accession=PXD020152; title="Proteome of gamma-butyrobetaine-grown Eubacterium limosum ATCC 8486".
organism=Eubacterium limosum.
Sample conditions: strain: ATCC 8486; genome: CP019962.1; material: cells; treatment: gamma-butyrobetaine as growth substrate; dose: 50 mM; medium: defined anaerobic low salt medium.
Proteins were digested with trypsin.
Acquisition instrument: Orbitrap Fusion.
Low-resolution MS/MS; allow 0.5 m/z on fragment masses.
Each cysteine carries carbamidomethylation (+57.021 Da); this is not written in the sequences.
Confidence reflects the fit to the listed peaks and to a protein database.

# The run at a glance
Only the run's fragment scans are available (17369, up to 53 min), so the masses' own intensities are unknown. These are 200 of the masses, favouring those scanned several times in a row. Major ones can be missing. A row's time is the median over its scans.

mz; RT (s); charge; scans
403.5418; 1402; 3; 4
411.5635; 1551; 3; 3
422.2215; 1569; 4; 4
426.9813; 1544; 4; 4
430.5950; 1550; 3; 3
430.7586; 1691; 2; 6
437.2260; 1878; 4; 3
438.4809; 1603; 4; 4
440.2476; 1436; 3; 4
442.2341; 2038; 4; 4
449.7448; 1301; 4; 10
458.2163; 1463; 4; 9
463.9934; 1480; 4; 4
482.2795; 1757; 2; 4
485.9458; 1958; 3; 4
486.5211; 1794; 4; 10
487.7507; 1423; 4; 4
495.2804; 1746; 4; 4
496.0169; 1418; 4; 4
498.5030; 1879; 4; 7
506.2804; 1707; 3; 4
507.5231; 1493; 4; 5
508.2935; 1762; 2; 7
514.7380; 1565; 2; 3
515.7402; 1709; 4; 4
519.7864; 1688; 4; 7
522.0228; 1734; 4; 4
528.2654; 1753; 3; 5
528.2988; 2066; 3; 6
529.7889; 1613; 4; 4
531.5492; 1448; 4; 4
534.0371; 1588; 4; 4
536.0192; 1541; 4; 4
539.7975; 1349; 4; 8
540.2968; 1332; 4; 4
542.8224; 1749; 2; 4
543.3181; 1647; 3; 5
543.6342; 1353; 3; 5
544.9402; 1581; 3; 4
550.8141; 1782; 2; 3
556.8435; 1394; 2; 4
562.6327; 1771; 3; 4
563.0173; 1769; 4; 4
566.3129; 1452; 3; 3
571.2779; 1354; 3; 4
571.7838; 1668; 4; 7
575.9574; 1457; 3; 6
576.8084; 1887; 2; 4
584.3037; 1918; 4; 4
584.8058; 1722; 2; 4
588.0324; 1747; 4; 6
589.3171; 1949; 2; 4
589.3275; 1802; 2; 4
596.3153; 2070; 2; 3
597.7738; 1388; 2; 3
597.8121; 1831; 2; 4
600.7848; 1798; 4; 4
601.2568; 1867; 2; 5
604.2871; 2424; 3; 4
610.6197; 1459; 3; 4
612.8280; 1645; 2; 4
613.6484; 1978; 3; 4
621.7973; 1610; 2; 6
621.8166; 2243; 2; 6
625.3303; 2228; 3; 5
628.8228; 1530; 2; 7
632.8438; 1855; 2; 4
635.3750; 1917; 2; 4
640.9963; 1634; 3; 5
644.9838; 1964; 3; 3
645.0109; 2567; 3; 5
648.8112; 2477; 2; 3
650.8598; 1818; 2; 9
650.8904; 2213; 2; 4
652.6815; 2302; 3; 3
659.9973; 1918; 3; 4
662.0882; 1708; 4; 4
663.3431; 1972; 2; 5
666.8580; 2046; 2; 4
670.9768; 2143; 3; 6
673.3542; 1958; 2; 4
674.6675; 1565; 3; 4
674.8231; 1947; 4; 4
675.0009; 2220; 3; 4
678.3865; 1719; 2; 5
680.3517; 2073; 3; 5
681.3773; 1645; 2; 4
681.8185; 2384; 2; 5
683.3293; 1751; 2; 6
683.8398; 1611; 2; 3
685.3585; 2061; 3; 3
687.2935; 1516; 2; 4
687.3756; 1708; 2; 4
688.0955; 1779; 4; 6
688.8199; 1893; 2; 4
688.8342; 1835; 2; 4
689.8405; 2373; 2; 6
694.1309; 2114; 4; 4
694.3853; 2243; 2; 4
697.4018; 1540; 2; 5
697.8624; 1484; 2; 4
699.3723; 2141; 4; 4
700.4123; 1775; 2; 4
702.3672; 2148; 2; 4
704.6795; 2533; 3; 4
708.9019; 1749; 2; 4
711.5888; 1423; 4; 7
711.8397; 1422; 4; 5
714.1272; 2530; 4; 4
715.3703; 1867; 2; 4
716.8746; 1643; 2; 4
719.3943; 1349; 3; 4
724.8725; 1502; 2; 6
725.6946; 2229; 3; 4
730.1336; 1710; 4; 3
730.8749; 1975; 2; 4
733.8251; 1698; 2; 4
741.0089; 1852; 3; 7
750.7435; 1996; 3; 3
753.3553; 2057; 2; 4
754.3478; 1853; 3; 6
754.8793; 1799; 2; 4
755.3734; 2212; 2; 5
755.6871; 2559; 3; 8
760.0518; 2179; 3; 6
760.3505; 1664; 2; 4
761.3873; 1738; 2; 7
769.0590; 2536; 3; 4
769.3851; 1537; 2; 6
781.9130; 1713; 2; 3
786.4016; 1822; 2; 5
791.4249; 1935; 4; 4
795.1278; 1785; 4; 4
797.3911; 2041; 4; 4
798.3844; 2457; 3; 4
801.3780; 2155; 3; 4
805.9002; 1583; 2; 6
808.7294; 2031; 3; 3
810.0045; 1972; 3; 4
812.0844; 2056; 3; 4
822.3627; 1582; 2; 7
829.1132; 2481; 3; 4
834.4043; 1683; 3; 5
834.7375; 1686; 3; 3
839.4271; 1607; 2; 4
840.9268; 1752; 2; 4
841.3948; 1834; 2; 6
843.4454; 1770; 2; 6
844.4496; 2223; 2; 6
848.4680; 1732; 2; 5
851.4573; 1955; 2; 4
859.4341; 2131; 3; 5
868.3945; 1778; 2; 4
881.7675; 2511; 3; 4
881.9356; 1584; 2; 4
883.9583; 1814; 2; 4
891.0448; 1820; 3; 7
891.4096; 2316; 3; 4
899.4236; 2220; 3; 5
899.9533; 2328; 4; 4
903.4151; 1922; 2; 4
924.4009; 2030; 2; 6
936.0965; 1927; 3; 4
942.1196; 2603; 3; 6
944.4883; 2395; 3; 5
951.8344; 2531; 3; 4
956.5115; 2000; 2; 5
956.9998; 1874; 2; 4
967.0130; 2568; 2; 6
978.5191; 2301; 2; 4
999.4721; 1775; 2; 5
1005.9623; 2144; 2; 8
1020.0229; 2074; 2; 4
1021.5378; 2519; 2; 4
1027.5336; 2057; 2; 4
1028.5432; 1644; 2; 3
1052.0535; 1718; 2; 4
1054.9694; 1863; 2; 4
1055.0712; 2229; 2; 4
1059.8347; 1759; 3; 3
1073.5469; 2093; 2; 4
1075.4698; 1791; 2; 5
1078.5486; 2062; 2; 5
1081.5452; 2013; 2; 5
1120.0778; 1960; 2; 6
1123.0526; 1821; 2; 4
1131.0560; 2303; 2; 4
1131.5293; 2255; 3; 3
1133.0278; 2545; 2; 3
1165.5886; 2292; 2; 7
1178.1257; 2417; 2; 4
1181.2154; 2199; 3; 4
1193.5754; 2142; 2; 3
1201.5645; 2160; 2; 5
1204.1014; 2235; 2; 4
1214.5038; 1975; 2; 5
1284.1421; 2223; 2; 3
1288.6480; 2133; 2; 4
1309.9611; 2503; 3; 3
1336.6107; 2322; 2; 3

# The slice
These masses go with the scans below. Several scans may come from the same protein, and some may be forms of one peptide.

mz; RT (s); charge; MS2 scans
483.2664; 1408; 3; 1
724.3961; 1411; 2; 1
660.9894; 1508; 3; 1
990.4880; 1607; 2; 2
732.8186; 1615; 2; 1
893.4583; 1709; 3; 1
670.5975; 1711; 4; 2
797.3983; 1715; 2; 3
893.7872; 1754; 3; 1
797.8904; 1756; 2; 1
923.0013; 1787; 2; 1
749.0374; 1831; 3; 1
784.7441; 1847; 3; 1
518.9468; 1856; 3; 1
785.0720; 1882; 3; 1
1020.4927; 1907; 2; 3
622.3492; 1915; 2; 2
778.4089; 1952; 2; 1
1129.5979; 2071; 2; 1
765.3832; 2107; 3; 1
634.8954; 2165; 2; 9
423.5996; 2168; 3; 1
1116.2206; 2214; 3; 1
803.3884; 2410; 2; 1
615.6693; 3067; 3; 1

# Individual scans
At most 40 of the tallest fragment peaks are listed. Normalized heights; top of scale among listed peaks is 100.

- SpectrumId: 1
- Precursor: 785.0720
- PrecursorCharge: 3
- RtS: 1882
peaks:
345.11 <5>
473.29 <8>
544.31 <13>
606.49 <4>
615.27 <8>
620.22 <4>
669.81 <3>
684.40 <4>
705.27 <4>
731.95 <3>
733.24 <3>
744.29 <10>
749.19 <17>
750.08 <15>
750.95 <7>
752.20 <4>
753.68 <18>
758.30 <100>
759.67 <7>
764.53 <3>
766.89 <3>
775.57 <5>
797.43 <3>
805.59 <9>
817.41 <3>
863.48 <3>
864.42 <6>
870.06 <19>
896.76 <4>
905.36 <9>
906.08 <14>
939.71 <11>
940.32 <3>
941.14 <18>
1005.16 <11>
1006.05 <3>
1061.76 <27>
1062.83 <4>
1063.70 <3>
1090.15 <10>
Annotated peaks:
- y3 +LGR, 345.11
- y4 +Q, 473.29
- y5 +A, 544.31
- y6 +A, 615.27
- y7 +E, 744.29
- b11^2, 620.22
- b12^2 +Q, 684.40
- b13^2 +E, 749.19
- b14^2 +L, 805.59
- b15^2 +E, 870.06
- b16^2 +A, 905.36
- b17^2 +A, 941.14
- b18^2 +Q, 1005.16
- b19^2 +L, 1061.76
- b20^2 +G, 1090.15
Proposed peptide: DITENPKNLN[Deamidated]VQELEAAQLGR 35%; or DITENPKN[Deamidated]LNVQELEAAQLGR 30%; or DITEN[Deamidated]PKNLNVQELEAAQLGR 25%; or DITENPKNLNVQ[Deamidated]ELEAAQLGR 5%

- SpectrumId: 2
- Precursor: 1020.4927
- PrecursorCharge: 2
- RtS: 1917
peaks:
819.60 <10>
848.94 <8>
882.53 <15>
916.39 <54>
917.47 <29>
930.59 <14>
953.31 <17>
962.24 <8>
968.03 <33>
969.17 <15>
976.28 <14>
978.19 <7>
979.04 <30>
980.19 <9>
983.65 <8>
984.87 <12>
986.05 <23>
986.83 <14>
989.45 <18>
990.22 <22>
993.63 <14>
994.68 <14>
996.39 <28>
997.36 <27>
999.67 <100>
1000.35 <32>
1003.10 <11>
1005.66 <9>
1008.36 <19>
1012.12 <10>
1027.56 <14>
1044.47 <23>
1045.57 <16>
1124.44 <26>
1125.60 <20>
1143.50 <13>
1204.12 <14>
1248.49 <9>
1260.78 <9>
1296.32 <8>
Annotated peaks:
- y8, 916.39
- y9 +Q, 1044.47
- y10 +V, 1143.50
- y14^2, 848.94
- b8, 996.39
- b9 +Q, 1124.44
- b8-H2O, 978.19
- y8 iso1, 917.47
- y9 iso1, 1045.57
- b9 iso1, 1125.60
Proposed peptide: ITEFQDYVQPNMALENK 90%

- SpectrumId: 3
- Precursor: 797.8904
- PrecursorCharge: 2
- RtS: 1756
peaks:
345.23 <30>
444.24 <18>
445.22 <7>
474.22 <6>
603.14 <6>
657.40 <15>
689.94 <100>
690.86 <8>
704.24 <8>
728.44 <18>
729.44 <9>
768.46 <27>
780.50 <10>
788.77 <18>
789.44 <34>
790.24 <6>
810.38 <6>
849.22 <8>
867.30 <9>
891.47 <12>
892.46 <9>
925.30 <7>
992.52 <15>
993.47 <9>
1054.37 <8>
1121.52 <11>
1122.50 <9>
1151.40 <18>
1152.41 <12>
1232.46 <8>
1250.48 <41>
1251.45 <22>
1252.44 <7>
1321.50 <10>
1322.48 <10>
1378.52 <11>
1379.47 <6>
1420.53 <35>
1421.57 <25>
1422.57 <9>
Annotated peaks:
- y3 +AVR, 345.23
- y4 +V, 444.24
- y6 +NV, 657.40
- y7 +A, 728.44
- y8 +Y, 891.47
- y9 +T, 992.52
- y10 +Q[Deamidated], 1121.52
- b5, 474.22
- b6 +Q[Deamidated], 603.14
- b7 +T, 704.24
- b8 +Y, 867.30
- b11 +ANV, 1151.40
- b12 +V, 1250.48
- b13 +A, 1321.50
- b14 +V, 1420.53
- b8-H2O, 849.22
- b12-H2O, 1232.46
- precursor-H2O^2, 788.77
- y4 iso1, 445.22
- y7 iso1, 729.44
- y9 iso1, 993.47
- y10 iso1, 1122.50
- b11 iso1, 1152.41
- b12 iso1, 1251.45
- b13 iso1, 1322.48
- b14 iso1, 1421.57
Proposed peptide: DSEAAQ[Deamidated]TYANVVAVR 99%

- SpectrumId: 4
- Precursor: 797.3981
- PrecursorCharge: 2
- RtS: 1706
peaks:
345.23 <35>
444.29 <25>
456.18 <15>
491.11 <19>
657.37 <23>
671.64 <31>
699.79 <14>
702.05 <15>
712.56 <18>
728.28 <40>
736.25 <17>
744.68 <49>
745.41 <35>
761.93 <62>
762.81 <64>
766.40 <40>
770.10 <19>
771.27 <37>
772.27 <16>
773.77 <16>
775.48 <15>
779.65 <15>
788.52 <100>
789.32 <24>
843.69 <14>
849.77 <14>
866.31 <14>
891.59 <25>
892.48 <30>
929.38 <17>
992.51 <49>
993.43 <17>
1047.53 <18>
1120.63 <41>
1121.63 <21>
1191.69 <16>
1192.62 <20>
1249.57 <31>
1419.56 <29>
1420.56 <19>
Relative to scan 3, the neutral mass is about 0.98 Da lighter. Shared peaks include that scan's y3, y4, y6, y7, y8 and y9.
Annotated peaks:
- y3 +AVR, 345.23
- y4 +V, 444.29
- y6 +NV, 657.37
- y7 +A, 728.28
- y8 +Y, 891.59
- y9 +T, 992.51
- y10 +Q, 1120.63
- y11 +A, 1191.69
- b8, 866.31
- b12, 1249.57
- b14 +AV, 1419.56
- b5-H2O, 456.18
- precursor-H2O^2, 788.52
- y9 iso1, 993.43
- y10 iso1, 1121.63
- b14 iso1, 1420.56
Proposed peptide: DSEAAQTYANVVAVR 99%

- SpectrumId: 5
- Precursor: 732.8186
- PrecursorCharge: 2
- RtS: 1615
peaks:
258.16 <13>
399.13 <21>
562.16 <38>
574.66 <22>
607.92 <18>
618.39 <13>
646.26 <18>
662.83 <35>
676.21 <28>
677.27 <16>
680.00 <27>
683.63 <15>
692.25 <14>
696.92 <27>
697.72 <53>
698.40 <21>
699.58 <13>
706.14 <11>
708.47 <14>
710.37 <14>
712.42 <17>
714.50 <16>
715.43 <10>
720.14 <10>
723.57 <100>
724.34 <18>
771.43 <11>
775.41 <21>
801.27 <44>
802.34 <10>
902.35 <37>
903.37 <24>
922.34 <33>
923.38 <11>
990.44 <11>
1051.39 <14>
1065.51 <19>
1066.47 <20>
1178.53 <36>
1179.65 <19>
Annotated peaks:
- y5, 562.16
- y6 +N, 676.21
- y7 +V, 775.41
- y8 +F, 922.34
- y9 +E, 1051.39
- y10^2 +Y, 607.92
- y2-NH3, 258.16
- precursor-H2O^2, 723.57
- y6 iso1, 677.27
- y8 iso1, 923.38
Proposed peptide: YSYEFVNDN[Deamidated]GQK 90%; or YSYEFVNDNGQ[Deamidated]K 10%

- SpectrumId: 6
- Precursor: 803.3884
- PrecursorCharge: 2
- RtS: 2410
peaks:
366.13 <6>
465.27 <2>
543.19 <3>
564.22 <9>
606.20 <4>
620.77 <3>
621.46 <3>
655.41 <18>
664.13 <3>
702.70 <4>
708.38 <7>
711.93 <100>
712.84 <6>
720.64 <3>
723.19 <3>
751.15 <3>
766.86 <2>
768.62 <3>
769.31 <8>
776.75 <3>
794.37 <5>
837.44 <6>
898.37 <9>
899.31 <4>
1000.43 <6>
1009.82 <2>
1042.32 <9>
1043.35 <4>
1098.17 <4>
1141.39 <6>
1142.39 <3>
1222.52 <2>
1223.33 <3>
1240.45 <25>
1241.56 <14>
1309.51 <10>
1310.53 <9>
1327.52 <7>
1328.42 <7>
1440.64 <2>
Annotated peaks:
- y3 +SIF, 366.13
- y4 +V, 465.27
- y5 +V, 564.22
- y7 +GS, 708.38
- y8 +Q[Deamidated], 837.44
- y9 +Y, 1000.43
- b5, 606.20
- b6 +Y, 769.31
- b7 +Q[Deamidated], 898.37
- b9 +GS, 1042.32
- b10 +V, 1141.39
- b11 +V, 1240.45
- y12-NH3, 1328.42
- b6-H2O, 751.15
- b11-H2O, 1222.52
- b12-H2O, 1309.51
- precursor-H2O^2, 794.37
- b7 iso1, 899.31
- b9 iso1, 1043.35
- b10 iso1, 1142.39
- b11 iso1, 1241.56
Proposed peptide: FIEDTYQ[Deamidated]GSVVSIF 99%

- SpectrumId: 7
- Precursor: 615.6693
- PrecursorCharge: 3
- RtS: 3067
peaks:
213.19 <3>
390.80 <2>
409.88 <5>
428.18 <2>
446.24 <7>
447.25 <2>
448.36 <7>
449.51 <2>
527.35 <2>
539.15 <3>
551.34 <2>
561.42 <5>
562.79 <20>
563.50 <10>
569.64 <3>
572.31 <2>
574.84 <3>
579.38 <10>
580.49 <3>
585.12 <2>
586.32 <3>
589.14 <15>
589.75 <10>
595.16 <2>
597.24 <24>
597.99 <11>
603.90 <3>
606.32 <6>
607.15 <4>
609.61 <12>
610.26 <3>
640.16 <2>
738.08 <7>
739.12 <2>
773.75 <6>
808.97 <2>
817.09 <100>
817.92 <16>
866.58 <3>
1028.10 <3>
Annotated peaks:
- y5, 551.34
- y8^2 +PLG, 409.88
- y14^2, 738.08
- y15^2 +A, 773.75
- y16^2 +S, 817.09
- y17^2 +V, 866.58
- b2 +LV, 213.19
- b5 +SAG, 428.18
- b11^2, 562.79
- precursor-H2O^3, 609.61
Proposed peptide: LVSAGAVHYEPLGLYAGK 99%

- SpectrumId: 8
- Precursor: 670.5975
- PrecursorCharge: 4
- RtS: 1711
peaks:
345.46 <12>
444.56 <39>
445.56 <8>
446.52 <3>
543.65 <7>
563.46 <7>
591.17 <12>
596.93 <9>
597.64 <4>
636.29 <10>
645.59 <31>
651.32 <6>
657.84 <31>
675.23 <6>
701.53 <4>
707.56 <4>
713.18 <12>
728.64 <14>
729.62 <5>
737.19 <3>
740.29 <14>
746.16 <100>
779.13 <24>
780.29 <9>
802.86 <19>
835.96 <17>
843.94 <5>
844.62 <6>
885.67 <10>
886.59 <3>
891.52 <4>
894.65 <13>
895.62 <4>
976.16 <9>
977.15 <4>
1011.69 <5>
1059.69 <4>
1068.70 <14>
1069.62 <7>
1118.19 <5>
Annotated peaks:
- y3 +AVR, 345.46
- y4 +V, 444.56
- y6 +NV, 657.84
- y7 +A, 728.64
- y14^2, 740.29
- b17^2, 894.65
- b18^2 +Y, 976.16
- b19^2 +A, 1011.69
- b21^2 +NV, 1118.19
- b21^3, 746.16
- b22^3 +V, 779.13
- b23^3 +A, 802.86
- b17-H2O^2, 885.67
- b20-H2O^2, 1059.69
- b20^2 or b10-NH3, 1068.70
- y4 iso1, 445.56
- y7 iso1, 729.62
Proposed peptide: VTDALAKEEKDSEAAQTYANVVAVR selected as M+1 90%

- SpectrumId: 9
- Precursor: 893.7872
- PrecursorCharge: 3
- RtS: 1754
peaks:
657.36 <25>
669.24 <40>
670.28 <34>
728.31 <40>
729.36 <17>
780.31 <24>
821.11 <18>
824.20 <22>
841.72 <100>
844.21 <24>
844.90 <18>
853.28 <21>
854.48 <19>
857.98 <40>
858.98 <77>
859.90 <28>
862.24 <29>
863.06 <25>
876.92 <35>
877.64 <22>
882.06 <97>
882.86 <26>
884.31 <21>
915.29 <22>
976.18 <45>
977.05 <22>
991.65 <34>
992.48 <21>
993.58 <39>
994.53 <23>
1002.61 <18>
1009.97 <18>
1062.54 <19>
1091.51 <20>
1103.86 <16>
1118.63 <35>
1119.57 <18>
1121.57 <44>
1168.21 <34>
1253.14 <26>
Compared with scan 3, this peptide measures about 1084.57 Da heavier. Shared peaks include scan 3's y6, y7 and y10.
Annotated peaks:
- y6, 657.36
- y7 +A, 728.31
- y10 +Q[Deamidated]TY, 1121.57
- y16^2, 862.24
- b15^2, 780.31
- b16^2 +Q[Deamidated], 844.90
- b18^2 +TY, 976.18
- b21^2 +ANV, 1118.63
- b22^2 +V, 1168.21
- b24^2 +AV, 1253.14
- y7 iso1, 729.36
Proposed peptide: VTDALAKEEKDSEAAQ[Deamidated]TYANVVAVR 65%; or VTDALAKEEKDSEAAQTYAN[Deamidated]VVAVR 15%

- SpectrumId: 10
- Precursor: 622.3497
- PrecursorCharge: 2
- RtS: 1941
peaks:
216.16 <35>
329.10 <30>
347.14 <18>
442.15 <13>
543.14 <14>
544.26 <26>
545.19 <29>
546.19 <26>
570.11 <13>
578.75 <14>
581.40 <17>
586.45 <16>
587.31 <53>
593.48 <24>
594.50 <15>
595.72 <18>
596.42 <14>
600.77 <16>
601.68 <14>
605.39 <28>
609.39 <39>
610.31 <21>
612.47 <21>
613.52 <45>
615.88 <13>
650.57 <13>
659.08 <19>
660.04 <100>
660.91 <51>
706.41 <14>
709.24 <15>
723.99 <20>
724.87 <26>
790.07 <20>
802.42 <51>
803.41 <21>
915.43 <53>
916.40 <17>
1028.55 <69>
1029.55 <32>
Annotated peaks:
- y3 +AEK, 347.14
- y7, 802.42
- y8 +I, 915.43
- y9 +L, 1028.55
- y10^2 +Q, 578.75
- b2 +SQ, 216.16
- b3 +L, 329.10
- b4 +I, 442.15
- precursor-H2O^2, 613.52
- y7 iso1, 803.41
- y8 iso1, 916.40
- y9 iso1, 1029.55
Proposed peptide: SQLINDILAEK 99%

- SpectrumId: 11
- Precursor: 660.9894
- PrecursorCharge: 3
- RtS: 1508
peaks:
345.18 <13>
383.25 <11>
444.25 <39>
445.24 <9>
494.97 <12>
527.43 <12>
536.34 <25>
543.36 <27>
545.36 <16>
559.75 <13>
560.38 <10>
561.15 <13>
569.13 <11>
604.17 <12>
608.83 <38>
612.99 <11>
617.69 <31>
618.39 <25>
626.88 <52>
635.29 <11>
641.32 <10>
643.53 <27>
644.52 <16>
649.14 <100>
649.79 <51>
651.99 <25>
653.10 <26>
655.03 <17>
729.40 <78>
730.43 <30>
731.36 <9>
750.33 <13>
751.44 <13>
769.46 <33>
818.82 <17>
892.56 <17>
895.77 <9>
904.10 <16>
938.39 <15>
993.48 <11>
Annotated peaks:
- y3 +AVR, 345.18
- y4 +V, 444.25
- y5 +V, 543.36
- y7 +AN[Deamidated], 729.40
- y8 +Y, 892.56
- y9 +T, 993.48
- b9^2, 494.97
- b10^2 +T, 545.36
- b11^2 +Y, 626.88
- b14^2 +AN[Deamidated]V, 769.46
- b15^2 +V, 818.82
- b17^2 +AV, 904.10
- y6-NH3, 641.32
- b10-H2O^2, 536.34
- y10^2 or a5, 561.15
- precursor-H2O^3, 655.03
- y4 iso1, 445.24
- y7 iso1, 730.43
Proposed peptide: EEKDSEAAQTYAN[Deamidated]VVAVR 90%

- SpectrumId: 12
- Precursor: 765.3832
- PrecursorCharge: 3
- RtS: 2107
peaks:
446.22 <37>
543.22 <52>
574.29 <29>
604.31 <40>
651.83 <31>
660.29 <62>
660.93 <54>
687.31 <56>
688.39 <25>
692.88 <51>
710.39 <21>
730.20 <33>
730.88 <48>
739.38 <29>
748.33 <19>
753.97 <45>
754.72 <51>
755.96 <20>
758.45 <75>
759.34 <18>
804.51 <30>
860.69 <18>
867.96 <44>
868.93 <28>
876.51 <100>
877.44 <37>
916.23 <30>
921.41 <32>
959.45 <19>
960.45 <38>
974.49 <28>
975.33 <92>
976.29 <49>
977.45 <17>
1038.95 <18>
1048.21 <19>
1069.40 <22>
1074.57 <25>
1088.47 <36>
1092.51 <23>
Annotated peaks:
- y4, 446.22
- y5 +Q, 574.29
- y6 +L, 687.31
- y7 +A, 758.45
- y8 +Y, 921.41
- y10 +GN, 1092.51
- y11^2 +N, 604.31
- y12^2 +I, 660.29
- y16^2, 876.51
- b5, 543.22
- b9, 975.33
- b10 +I, 1088.47
- b15^2, 804.51
- b16^2 +L, 860.69
- b18^2 +QA, 960.45
- b20^2 +DL, 1074.57
- y18-H2O^2, 974.49
- y19-NH3^2 or y19-H2O^2, 1038.95
- y6 iso1, 688.39
- y7 iso1, 759.34
- b9 iso1, 976.29
Proposed peptide: SLQDVDM[Oxidation]AVINGNYALQADLK 99%

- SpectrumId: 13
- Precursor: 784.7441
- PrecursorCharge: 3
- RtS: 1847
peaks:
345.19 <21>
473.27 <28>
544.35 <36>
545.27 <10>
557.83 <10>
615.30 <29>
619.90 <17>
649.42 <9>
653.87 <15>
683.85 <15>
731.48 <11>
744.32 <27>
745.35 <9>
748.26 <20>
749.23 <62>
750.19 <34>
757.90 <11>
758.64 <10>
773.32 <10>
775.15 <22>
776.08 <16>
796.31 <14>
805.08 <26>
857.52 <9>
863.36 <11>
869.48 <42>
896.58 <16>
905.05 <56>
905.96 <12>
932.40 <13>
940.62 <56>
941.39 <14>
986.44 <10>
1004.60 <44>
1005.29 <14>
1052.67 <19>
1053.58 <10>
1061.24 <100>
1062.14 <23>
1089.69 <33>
Annotated peaks:
- y3 +LGR, 345.19
- y4 +Q, 473.27
- y5 +A, 544.35
- y6 +A, 615.30
- y7 +E, 744.32
- y8 +L, 857.52
- y9 +E, 986.44
- y10^2 +Q, 557.83
- b11^2, 619.90
- b12^2 +Q, 683.85
- b13^2 +E, 748.26
- b14^2 +L, 805.08
- b15^2 +E, 869.48
- b16^2 +A, 905.05
- b17^2 +A, 940.62
- b18^2 +Q, 1004.60
- b19^2 +L, 1061.24
- b20^2 +G, 1089.69
- y7 iso1, 745.35
Proposed peptide: DITENPKNLNVQELEAAQLGR 99%

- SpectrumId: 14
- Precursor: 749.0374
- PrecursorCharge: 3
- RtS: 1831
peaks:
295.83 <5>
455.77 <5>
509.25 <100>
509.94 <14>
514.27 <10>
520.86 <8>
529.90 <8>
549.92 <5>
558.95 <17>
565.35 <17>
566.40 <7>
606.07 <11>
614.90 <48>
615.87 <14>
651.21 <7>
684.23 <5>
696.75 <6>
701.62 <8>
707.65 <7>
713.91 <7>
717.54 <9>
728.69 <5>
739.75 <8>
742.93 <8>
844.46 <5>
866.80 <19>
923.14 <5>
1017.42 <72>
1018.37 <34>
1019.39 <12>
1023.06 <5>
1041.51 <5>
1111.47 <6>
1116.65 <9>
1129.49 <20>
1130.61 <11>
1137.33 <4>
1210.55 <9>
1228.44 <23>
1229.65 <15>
Annotated peaks:
- y5^2, 295.83
- y9, 1017.42
- y9^2, 509.25
- y10 +V, 1116.65
- y10^2, 558.95
- y13^2 +TIA, 701.62
- y17^2, 866.80
- y18^2 +L, 923.14
- y20^2 +AE, 1023.06
- b5, 514.27
- b9, 844.46
- b11^2 +TI, 529.90
- b12 +A, 1129.49
- b12^2, 565.35
- b13^2 +V, 614.90
- b11-H2O^2, 520.86
- b12-H2O, 1111.47
- b13-H2O, 1210.55
- b13-H2O^2, 606.07
- y9 iso1, 1018.37
- b12 iso1, 1130.61
Proposed peptide: SLAELSDGATIAVPNDTTNEAR 90%

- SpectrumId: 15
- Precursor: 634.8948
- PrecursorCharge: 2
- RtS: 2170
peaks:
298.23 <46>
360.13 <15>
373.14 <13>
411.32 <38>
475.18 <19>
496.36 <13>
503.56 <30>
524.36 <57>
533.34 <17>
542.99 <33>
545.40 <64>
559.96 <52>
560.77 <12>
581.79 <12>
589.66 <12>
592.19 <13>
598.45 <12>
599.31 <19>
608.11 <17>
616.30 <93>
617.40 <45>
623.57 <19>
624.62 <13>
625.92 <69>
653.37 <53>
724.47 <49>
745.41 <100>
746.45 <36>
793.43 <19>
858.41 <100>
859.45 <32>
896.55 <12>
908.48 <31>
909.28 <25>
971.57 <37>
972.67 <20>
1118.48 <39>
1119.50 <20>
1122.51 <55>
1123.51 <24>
Annotated peaks:
- y5, 545.40
- y6 +A, 616.30
- y7 +E, 745.41
- y8 +L, 858.41
- y9 +L, 971.57
- y10^2 +L, 542.99
- b3 +ALL, 298.23
- b4 +L, 411.32
- b5 +L, 524.36
- b6 +E, 653.37
- b7 +A, 724.47
- b9 +N[Deamidated]G, 896.55
- a5, 496.36
- y3 or y7^2, 373.14
- y6-NH3 or y11^2, 599.31
- precursor-H2O^2, 625.92
- y6 iso1, 617.40
- y7 iso1, 746.45
- y8 iso1, 859.45
- y9 iso1, 972.67
Proposed peptide: ALLLLEAN[Deamidated]GLIK 90%

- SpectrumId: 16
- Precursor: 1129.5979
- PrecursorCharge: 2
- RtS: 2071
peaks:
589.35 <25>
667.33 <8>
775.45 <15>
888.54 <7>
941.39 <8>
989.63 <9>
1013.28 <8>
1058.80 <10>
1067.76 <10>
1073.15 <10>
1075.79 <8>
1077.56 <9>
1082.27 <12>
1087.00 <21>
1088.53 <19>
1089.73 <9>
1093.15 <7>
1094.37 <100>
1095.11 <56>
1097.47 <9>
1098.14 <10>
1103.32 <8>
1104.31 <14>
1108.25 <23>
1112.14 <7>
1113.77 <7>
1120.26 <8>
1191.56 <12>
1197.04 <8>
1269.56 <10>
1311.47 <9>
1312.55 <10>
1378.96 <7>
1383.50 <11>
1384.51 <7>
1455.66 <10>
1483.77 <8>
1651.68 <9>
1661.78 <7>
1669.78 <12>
Annotated peaks:
- y5, 589.35
- y7 +SV, 775.45
- y8 +L, 888.54
- y9 +T, 989.63
- y11 +SD, 1191.56
- y15, 1661.78
- y19^2, 1073.15
- b9, 1067.76
- b11 +SD, 1269.56
- b13 +TL, 1483.77
- b15 +SV, 1669.78
- b15-H2O, 1651.68
- a13, 1455.66
Proposed peptide: ILEQLDQNLSDTLSVSQINK 90%

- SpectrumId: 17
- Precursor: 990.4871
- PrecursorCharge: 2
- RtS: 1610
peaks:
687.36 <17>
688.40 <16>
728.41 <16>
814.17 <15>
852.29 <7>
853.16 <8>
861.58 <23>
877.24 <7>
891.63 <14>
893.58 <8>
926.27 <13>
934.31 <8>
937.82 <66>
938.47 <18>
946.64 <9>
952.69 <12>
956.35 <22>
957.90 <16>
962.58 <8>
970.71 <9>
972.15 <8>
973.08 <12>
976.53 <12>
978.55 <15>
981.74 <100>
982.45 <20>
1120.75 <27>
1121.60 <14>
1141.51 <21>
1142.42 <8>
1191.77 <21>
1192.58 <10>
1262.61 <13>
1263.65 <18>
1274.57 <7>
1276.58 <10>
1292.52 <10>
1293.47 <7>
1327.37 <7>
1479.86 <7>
Against scan 4, the neutral mass is about 386.18 Da heavier. Shared peaks include that scan's y7, y8, y10 and y11.
Annotated peaks:
- y7, 728.41
- y8 +Y, 891.63
- y10 +QT, 1120.75
- y11 +A, 1191.77
- y16^2, 861.58
- y17^2 +E, 926.27
- precursor-H2O^2, 981.74
- y10 iso1, 1121.60
- y11 iso1, 1192.58
Proposed peptide: EEKDSEAAQTYANVVAVR 90%

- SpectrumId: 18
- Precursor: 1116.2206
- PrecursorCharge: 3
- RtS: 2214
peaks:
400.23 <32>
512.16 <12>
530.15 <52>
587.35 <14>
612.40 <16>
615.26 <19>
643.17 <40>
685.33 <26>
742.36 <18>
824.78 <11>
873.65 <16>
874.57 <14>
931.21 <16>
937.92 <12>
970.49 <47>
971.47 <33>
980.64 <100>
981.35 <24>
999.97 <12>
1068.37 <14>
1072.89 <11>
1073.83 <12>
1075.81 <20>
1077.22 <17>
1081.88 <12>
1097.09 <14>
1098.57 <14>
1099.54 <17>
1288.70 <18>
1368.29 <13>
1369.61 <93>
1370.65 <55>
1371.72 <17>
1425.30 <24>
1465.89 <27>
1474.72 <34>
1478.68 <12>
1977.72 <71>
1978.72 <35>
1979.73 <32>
Annotated peaks: none
Proposed peptide: unknown

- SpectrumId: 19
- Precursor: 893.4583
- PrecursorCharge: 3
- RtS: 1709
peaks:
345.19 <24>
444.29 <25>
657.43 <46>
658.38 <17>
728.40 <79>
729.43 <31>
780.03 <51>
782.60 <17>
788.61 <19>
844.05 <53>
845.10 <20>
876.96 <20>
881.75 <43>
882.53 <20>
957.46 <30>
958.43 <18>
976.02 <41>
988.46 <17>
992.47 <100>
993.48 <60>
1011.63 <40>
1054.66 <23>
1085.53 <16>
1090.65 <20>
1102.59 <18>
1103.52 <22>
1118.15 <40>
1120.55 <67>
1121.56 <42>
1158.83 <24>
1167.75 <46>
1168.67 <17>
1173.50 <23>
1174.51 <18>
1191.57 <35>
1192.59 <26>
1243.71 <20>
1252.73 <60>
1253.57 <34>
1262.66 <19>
Compared with scan 17, the neutral mass is about 698.39 Da heavier. Recurring here: that scan's y7, y10 and y11.
Annotated peaks:
- y3 +AVR, 345.19
- y4 +V, 444.29
- y6 +NV, 657.43
- y7 +A, 728.40
- y9 +TY, 992.47
- y10 +Q, 1120.55
- y11 +A, 1191.57
- y12 +A, 1262.66
- y19^2, 1054.66
- b9, 957.46
- b10 +K, 1085.53
- b15^2, 780.03
- b16^2 +Q, 844.05
- b18^2 +TY, 976.02
- b19^2 +A, 1011.63
- b21^2 +NV, 1118.15
- b22^2 +V, 1167.75
- b24^2 +AV, 1252.73
- y10-H2O, 1102.59
- y10-NH3, 1103.52
- b22-H2O^2, 1158.83
- b24-H2O^2, 1243.71
- y22^3 or y15-H2O^2, 788.61
- y6 iso1, 658.38
- y7 iso1, 729.43
- b9 iso1, 958.43
- y9 iso1, 993.48
- y10 iso1, 1121.56
- y11 iso1, 1192.59
Proposed peptide: VTDALAKEEKDSEAAQTYANVVAVR 99%

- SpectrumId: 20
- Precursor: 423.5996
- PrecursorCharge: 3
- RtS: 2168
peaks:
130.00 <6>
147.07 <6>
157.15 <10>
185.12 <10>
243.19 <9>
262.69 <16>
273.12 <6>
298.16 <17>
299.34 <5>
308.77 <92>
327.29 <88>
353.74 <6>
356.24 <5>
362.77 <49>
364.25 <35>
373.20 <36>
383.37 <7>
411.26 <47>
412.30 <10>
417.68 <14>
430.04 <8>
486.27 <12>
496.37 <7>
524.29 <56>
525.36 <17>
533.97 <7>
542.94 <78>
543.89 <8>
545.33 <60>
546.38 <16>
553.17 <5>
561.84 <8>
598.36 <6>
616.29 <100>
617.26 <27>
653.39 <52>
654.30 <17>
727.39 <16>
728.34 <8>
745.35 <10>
The same neutral mass as scan 15, at another charge and at about the same time. Recurring here: that scan's b3, b4, b5, b6, y5, y6, y7 and y10^2.
Annotated peaks:
- y1 +K, 147.07
- y3 +LI, 373.20
- y5 +N[Deamidated]G, 545.33
- y5^2, 273.12
- y6 +A, 616.29
- y6^2, 308.77
- y7 +E, 745.35
- y8^2 +L, 430.04
- y9^2 +L, 486.27
- y10^2 +L, 542.94
- b2 +AL, 185.12
- b3 +L, 298.16
- b4 +L, 411.26
- b5 +L, 524.29
- b5^2, 262.69
- b6 +E, 653.39
- b6^2, 327.29
- b7^2 +A, 362.77
- b11^2, 561.84
- y1-NH3, 130.00
- y2-NH3, 243.19
- y3-NH3, 356.24
- y7-H2O, 727.39
- y10-H2O^2, 533.97
- b7-H2O^2, 353.74
- a2, 157.15
- precursor-H2O^3, 417.68
- b4 iso1, 412.30
- b5 iso1, 525.36
- y5 iso1, 546.38
- y6 iso1, 617.26
- b6 iso1, 654.30
- y7-H2O iso1, 728.34
Proposed peptide: ALLLLEAN[Deamidated]GLIK 95%

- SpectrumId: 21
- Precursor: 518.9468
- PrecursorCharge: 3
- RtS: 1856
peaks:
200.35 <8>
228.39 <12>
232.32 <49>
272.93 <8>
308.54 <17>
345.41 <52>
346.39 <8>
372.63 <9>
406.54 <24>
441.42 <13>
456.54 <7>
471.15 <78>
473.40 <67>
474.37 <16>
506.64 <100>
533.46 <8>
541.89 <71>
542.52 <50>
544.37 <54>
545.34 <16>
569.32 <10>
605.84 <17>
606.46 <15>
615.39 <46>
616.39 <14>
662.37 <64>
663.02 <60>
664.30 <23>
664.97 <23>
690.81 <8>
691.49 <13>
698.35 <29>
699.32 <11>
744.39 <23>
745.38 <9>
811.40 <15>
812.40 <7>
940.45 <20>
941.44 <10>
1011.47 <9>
Against scan 13, the neutral mass is about 797.39 Da lighter. Recurring here: scan 13's y3, y4, y5, y6 and y7. Shifted by that mass, divided by the ion's charge: that scan's b14^2 to 406.54 (b7^2 here), b15^2 to 471.15 (b8^2 here), b16^2 to 506.64 (b9^2 here), b17^2 to 541.89 (b10^2 here), b18^2 to 605.84 (b11^2 here).
Annotated peaks:
- y2 +GR, 232.32
- y3 +L, 345.41
- y4 +Q, 473.40
- y5 +A, 544.37
- y5^2, 272.93
- y6 +A, 615.39
- y6^2, 308.54
- y7 +E, 744.39
- y7^2, 372.63
- y12^2, 664.30
- b4, 441.42
- b5 +Q, 569.32
- b6 +E, 698.35
- b7 +L, 811.40
- b7^2, 406.54
- b8 +E, 940.45
- b8^2, 471.15
- b9 +A, 1011.47
- b9^2, 506.64
- b10^2 +A, 541.89
- b11^2 +Q, 605.84
- b12^2 +L, 662.37
- b13^2 +G, 690.81
- y4-NH3, 456.54
- a2, 200.35
- y4 iso1, 474.37
- y5 iso1, 545.34
- y6 iso1, 616.39
- b6 iso1, 699.32
- y7 iso1, 745.38
- b7 iso1, 812.40
- b8 iso1, 941.44
Proposed peptide: NLNVQELEAAQLGR 99%

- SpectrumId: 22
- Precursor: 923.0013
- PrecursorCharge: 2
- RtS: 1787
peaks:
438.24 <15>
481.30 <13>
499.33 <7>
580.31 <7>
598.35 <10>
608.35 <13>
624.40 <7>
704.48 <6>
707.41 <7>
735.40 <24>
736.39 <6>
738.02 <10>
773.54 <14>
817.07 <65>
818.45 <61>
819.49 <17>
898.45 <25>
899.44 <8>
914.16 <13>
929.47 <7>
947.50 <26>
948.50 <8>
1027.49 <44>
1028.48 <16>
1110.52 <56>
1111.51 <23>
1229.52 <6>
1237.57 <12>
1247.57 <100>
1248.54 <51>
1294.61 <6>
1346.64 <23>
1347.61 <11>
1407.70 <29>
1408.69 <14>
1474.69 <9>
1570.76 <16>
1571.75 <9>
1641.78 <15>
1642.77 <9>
The same neutral mass as scan 7, in a different charge state, but 21 min earlier. The peaks in common include scan 7's y14^2, y15^2 and y16^2.
Annotated peaks:
- y4, 438.24
- y6 +GL, 608.35
- y8 +PL, 818.45
- y9 +E, 947.50
- y10 +Y, 1110.52
- y11 +H, 1247.57
- y11^2, 624.40
- y12 +V, 1346.64
- y14 +GA, 1474.69
- y14^2, 738.02
- y15^2 +A, 773.54
- y16^2 +S, 817.07
- b6, 499.33
- b7 +V, 598.35
- b8 +H, 735.40
- b9 +Y, 898.45
- b10 +E, 1027.49
- b12 +PL, 1237.57
- b13 +G, 1294.61
- b14 +L, 1407.70
- b15 +Y, 1570.76
- b16 +A, 1641.78
- y9-H2O, 929.47
- y11-H2O, 1229.52
- b6-H2O, 481.30
- b7-H2O, 580.31
- a8, 707.41
- precursor-H2O^2, 914.16
- b8 iso1, 736.39
- y8 iso1, 819.49
- b9 iso1, 899.44
- y9 iso1, 948.50
- b10 iso1, 1028.48
- y10 iso1, 1111.51
- y11 iso1, 1248.54
- y12 iso1, 1347.61
- b14 iso1, 1408.69
- b15 iso1, 1571.75
- b16 iso1, 1642.77
Proposed peptide: LVSAGAVHYEPLGLYAGK 99%

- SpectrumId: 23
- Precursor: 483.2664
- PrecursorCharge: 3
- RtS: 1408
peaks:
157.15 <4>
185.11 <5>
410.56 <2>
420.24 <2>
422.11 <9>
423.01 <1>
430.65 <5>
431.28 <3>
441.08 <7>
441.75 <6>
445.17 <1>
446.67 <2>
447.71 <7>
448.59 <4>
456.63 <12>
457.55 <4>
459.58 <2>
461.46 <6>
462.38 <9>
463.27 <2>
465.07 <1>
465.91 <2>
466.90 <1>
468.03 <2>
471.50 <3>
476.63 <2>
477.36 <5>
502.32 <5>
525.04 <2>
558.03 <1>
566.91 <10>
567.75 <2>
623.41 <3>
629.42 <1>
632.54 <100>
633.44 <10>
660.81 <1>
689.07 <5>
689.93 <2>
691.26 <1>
Annotated peaks:
- y9^2, 502.32
- y10^2 +E, 566.91
- y11^2 +M, 632.54
- y11^3, 422.11
- y12^2 +L, 689.07
- b2 +AL, 185.11
- a2, 157.15
Proposed peptide: ALMEALKSDDVKK 99%

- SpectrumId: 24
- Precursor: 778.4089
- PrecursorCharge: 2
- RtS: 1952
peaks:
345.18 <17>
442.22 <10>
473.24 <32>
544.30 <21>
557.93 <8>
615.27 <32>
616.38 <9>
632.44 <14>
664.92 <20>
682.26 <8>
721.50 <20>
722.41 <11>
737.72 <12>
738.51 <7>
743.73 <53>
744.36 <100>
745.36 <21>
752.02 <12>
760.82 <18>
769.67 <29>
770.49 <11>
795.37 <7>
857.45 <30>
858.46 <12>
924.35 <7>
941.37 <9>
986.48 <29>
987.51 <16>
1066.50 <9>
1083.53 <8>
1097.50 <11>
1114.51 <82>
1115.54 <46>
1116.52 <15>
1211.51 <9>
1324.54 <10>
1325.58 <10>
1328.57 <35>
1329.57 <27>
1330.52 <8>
Relative to scan 21, this peptide measures about 0.98 Da heavier. The peaks in common include scan 21's y3, y4, y5, y6 and y7.
Annotated peaks:
- y3 +LGR, 345.18
- y4 +Q, 473.24
- y5 +A, 544.30
- y6 +A, 615.27
- y7 +E, 744.36
- y8 +L, 857.45
- y9 +E, 986.48
- y10 +Q, 1114.51
- y10^2, 557.93
- y12 +N[Deamidated]V, 1328.57
- y12^2, 664.92
- y13^2 +L, 721.50
- b4, 442.22
- b8, 941.37
- b10 +AA, 1083.53
- b11 +Q, 1211.51
- b12 +L, 1324.54
- y10-NH3, 1097.50
- b6-NH3, 682.26
- b7-NH3, 795.37
- b8-NH3, 924.35
- b10-NH3, 1066.50
- precursor-H2O^2, 769.67
- y6 iso1, 616.38
- y7 iso1, 745.36
- y8 iso1, 858.46
- y9 iso1, 987.51
- y10 iso1, 1115.54
- b12 iso1, 1325.58
- y12 iso1, 1329.57
Proposed peptide: NLN[Deamidated]VQELEAAQLGR 95%

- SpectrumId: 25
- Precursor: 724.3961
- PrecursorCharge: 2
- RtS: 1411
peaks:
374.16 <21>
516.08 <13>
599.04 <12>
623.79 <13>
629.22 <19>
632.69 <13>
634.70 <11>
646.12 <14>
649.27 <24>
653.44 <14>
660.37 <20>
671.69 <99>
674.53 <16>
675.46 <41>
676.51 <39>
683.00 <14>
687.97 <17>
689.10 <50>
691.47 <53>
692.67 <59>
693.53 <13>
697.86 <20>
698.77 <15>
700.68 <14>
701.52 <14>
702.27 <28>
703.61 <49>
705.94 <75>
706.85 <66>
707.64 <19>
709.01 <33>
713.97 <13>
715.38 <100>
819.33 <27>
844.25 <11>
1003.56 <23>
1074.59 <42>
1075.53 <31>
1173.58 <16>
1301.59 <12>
Annotated peaks:
- y3 +VKK, 374.16
- y6 +SDD, 691.47
- y7 +K, 819.33
- y9 +AL, 1003.56
- y11^2 +ME, 632.69
- y12^2 +L, 689.10
- b5, 516.08
- b6 +L, 629.22
- b8 +KS, 844.25
- b10 +DD, 1074.59
- b11 +V, 1173.58
- b12 +K, 1301.59
- precursor-H2O^2, 715.38
- b10 iso1, 1075.53
Proposed peptide: ALMEALKSDDVKK 99%

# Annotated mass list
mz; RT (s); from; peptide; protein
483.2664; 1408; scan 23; ALMEALKSDDVKK; Lipoprotein (A0AAC9QV52)
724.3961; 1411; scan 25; ALMEALKSDDVKK; Lipoprotein (A0AAC9QV52)
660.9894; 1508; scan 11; EEKDSEAAQTYAN[Deamidated]VVAVR; Lipoprotein (A0AAC9QV52)
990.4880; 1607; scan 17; EEKDSEAAQTYANVVAVR; Lipoprotein (A0AAC9QV52)
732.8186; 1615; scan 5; YSYEFVNDN[Deamidated]GQK (site uncertain); Ribbon-helix-helix protein CopG domain-containing protein (A0AAC9QVE2)
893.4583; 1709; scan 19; VTDALAKEEKDSEAAQTYANVVAVR; Lipoprotein (A0AAC9QV52)
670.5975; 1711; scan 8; VTDALAKEEKDSEAAQTYANVVAVR selected as M+1; Lipoprotein (A0AAC9QV52)
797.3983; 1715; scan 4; DSEAAQTYANVVAVR; Lipoprotein (A0AAC9QV52)
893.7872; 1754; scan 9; VTDALAKEEKDSEAAQ[Deamidated]TYANVVAVR (uncertain); Lipoprotein (A0AAC9QV52), if the peptide is right
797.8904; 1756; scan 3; DSEAAQ[Deamidated]TYANVVAVR; Lipoprotein (A0AAC9QV52)
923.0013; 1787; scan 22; LVSAGAVHYEPLGLYAGK; Lipoprotein (A0AAC9QV52)
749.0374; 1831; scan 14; SLAELSDGATIAVPNDTTNEAR; Lipoprotein (A0AAC9QV52)
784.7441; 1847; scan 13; DITENPKNLNVQELEAAQLGR; Lipoprotein (A0AAC9QV52)
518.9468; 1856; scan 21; NLNVQELEAAQLGR; Lipoprotein (A0AAC9QV52)
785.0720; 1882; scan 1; DITENPKNLN[Deamidated]VQELEAAQLGR (site uncertain); Lipoprotein (A0AAC9QV52)
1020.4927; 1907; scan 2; ITEFQDYVQPNMALENK; Lipoprotein (A0AAC9QV52)
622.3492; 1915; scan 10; SQLINDILAEK; Ribbon-helix-helix protein CopG domain-containing protein (A0AAC9QVE2)
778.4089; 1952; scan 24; NLN[Deamidated]VQELEAAQLGR; Lipoprotein (A0AAC9QV52)
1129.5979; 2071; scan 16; ILEQLDQNLSDTLSVSQINK; Ribbon-helix-helix protein CopG domain-containing protein (A0AAC9QVE2)
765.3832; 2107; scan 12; SLQDVDM[Oxidation]AVINGNYALQADLK; Lipoprotein (A0AAC9QV52)
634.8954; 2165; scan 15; ALLLLEAN[Deamidated]GLIK; Lipoprotein (A0AAC9QV52)
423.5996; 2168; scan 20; ALLLLEAN[Deamidated]GLIK; Lipoprotein (A0AAC9QV52)
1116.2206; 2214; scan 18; no label; -
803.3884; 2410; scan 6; FIEDTYQ[Deamidated]GSVVSIF; Lipoprotein (A0AAC9QV52)
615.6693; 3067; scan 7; LVSAGAVHYEPLGLYAGK; Lipoprotein (A0AAC9QV52)

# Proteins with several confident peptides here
- Scans 1, 2, 3, 4, 6, 7, 8, 11, 12, 13, 14, 15, 17, 19, 20, 21, 22, 23, 24 and 25: 12 peptides of Lipoprotein (B2M23_12520, A0AAC9QV52). These scans cover residues 68-84, 108-125, 128-161, 174-240 and 251-277 of its 277 residues. Scan 9 may belong here too.
- Scans 5, 10 and 16: 3 peptides of Ribbon-helix-helix protein CopG domain-containing protein (B2M23_14690, A0AAC9QVE2). These scans cover residues 30-40, 53-72 and 92-103 of its 215 residues.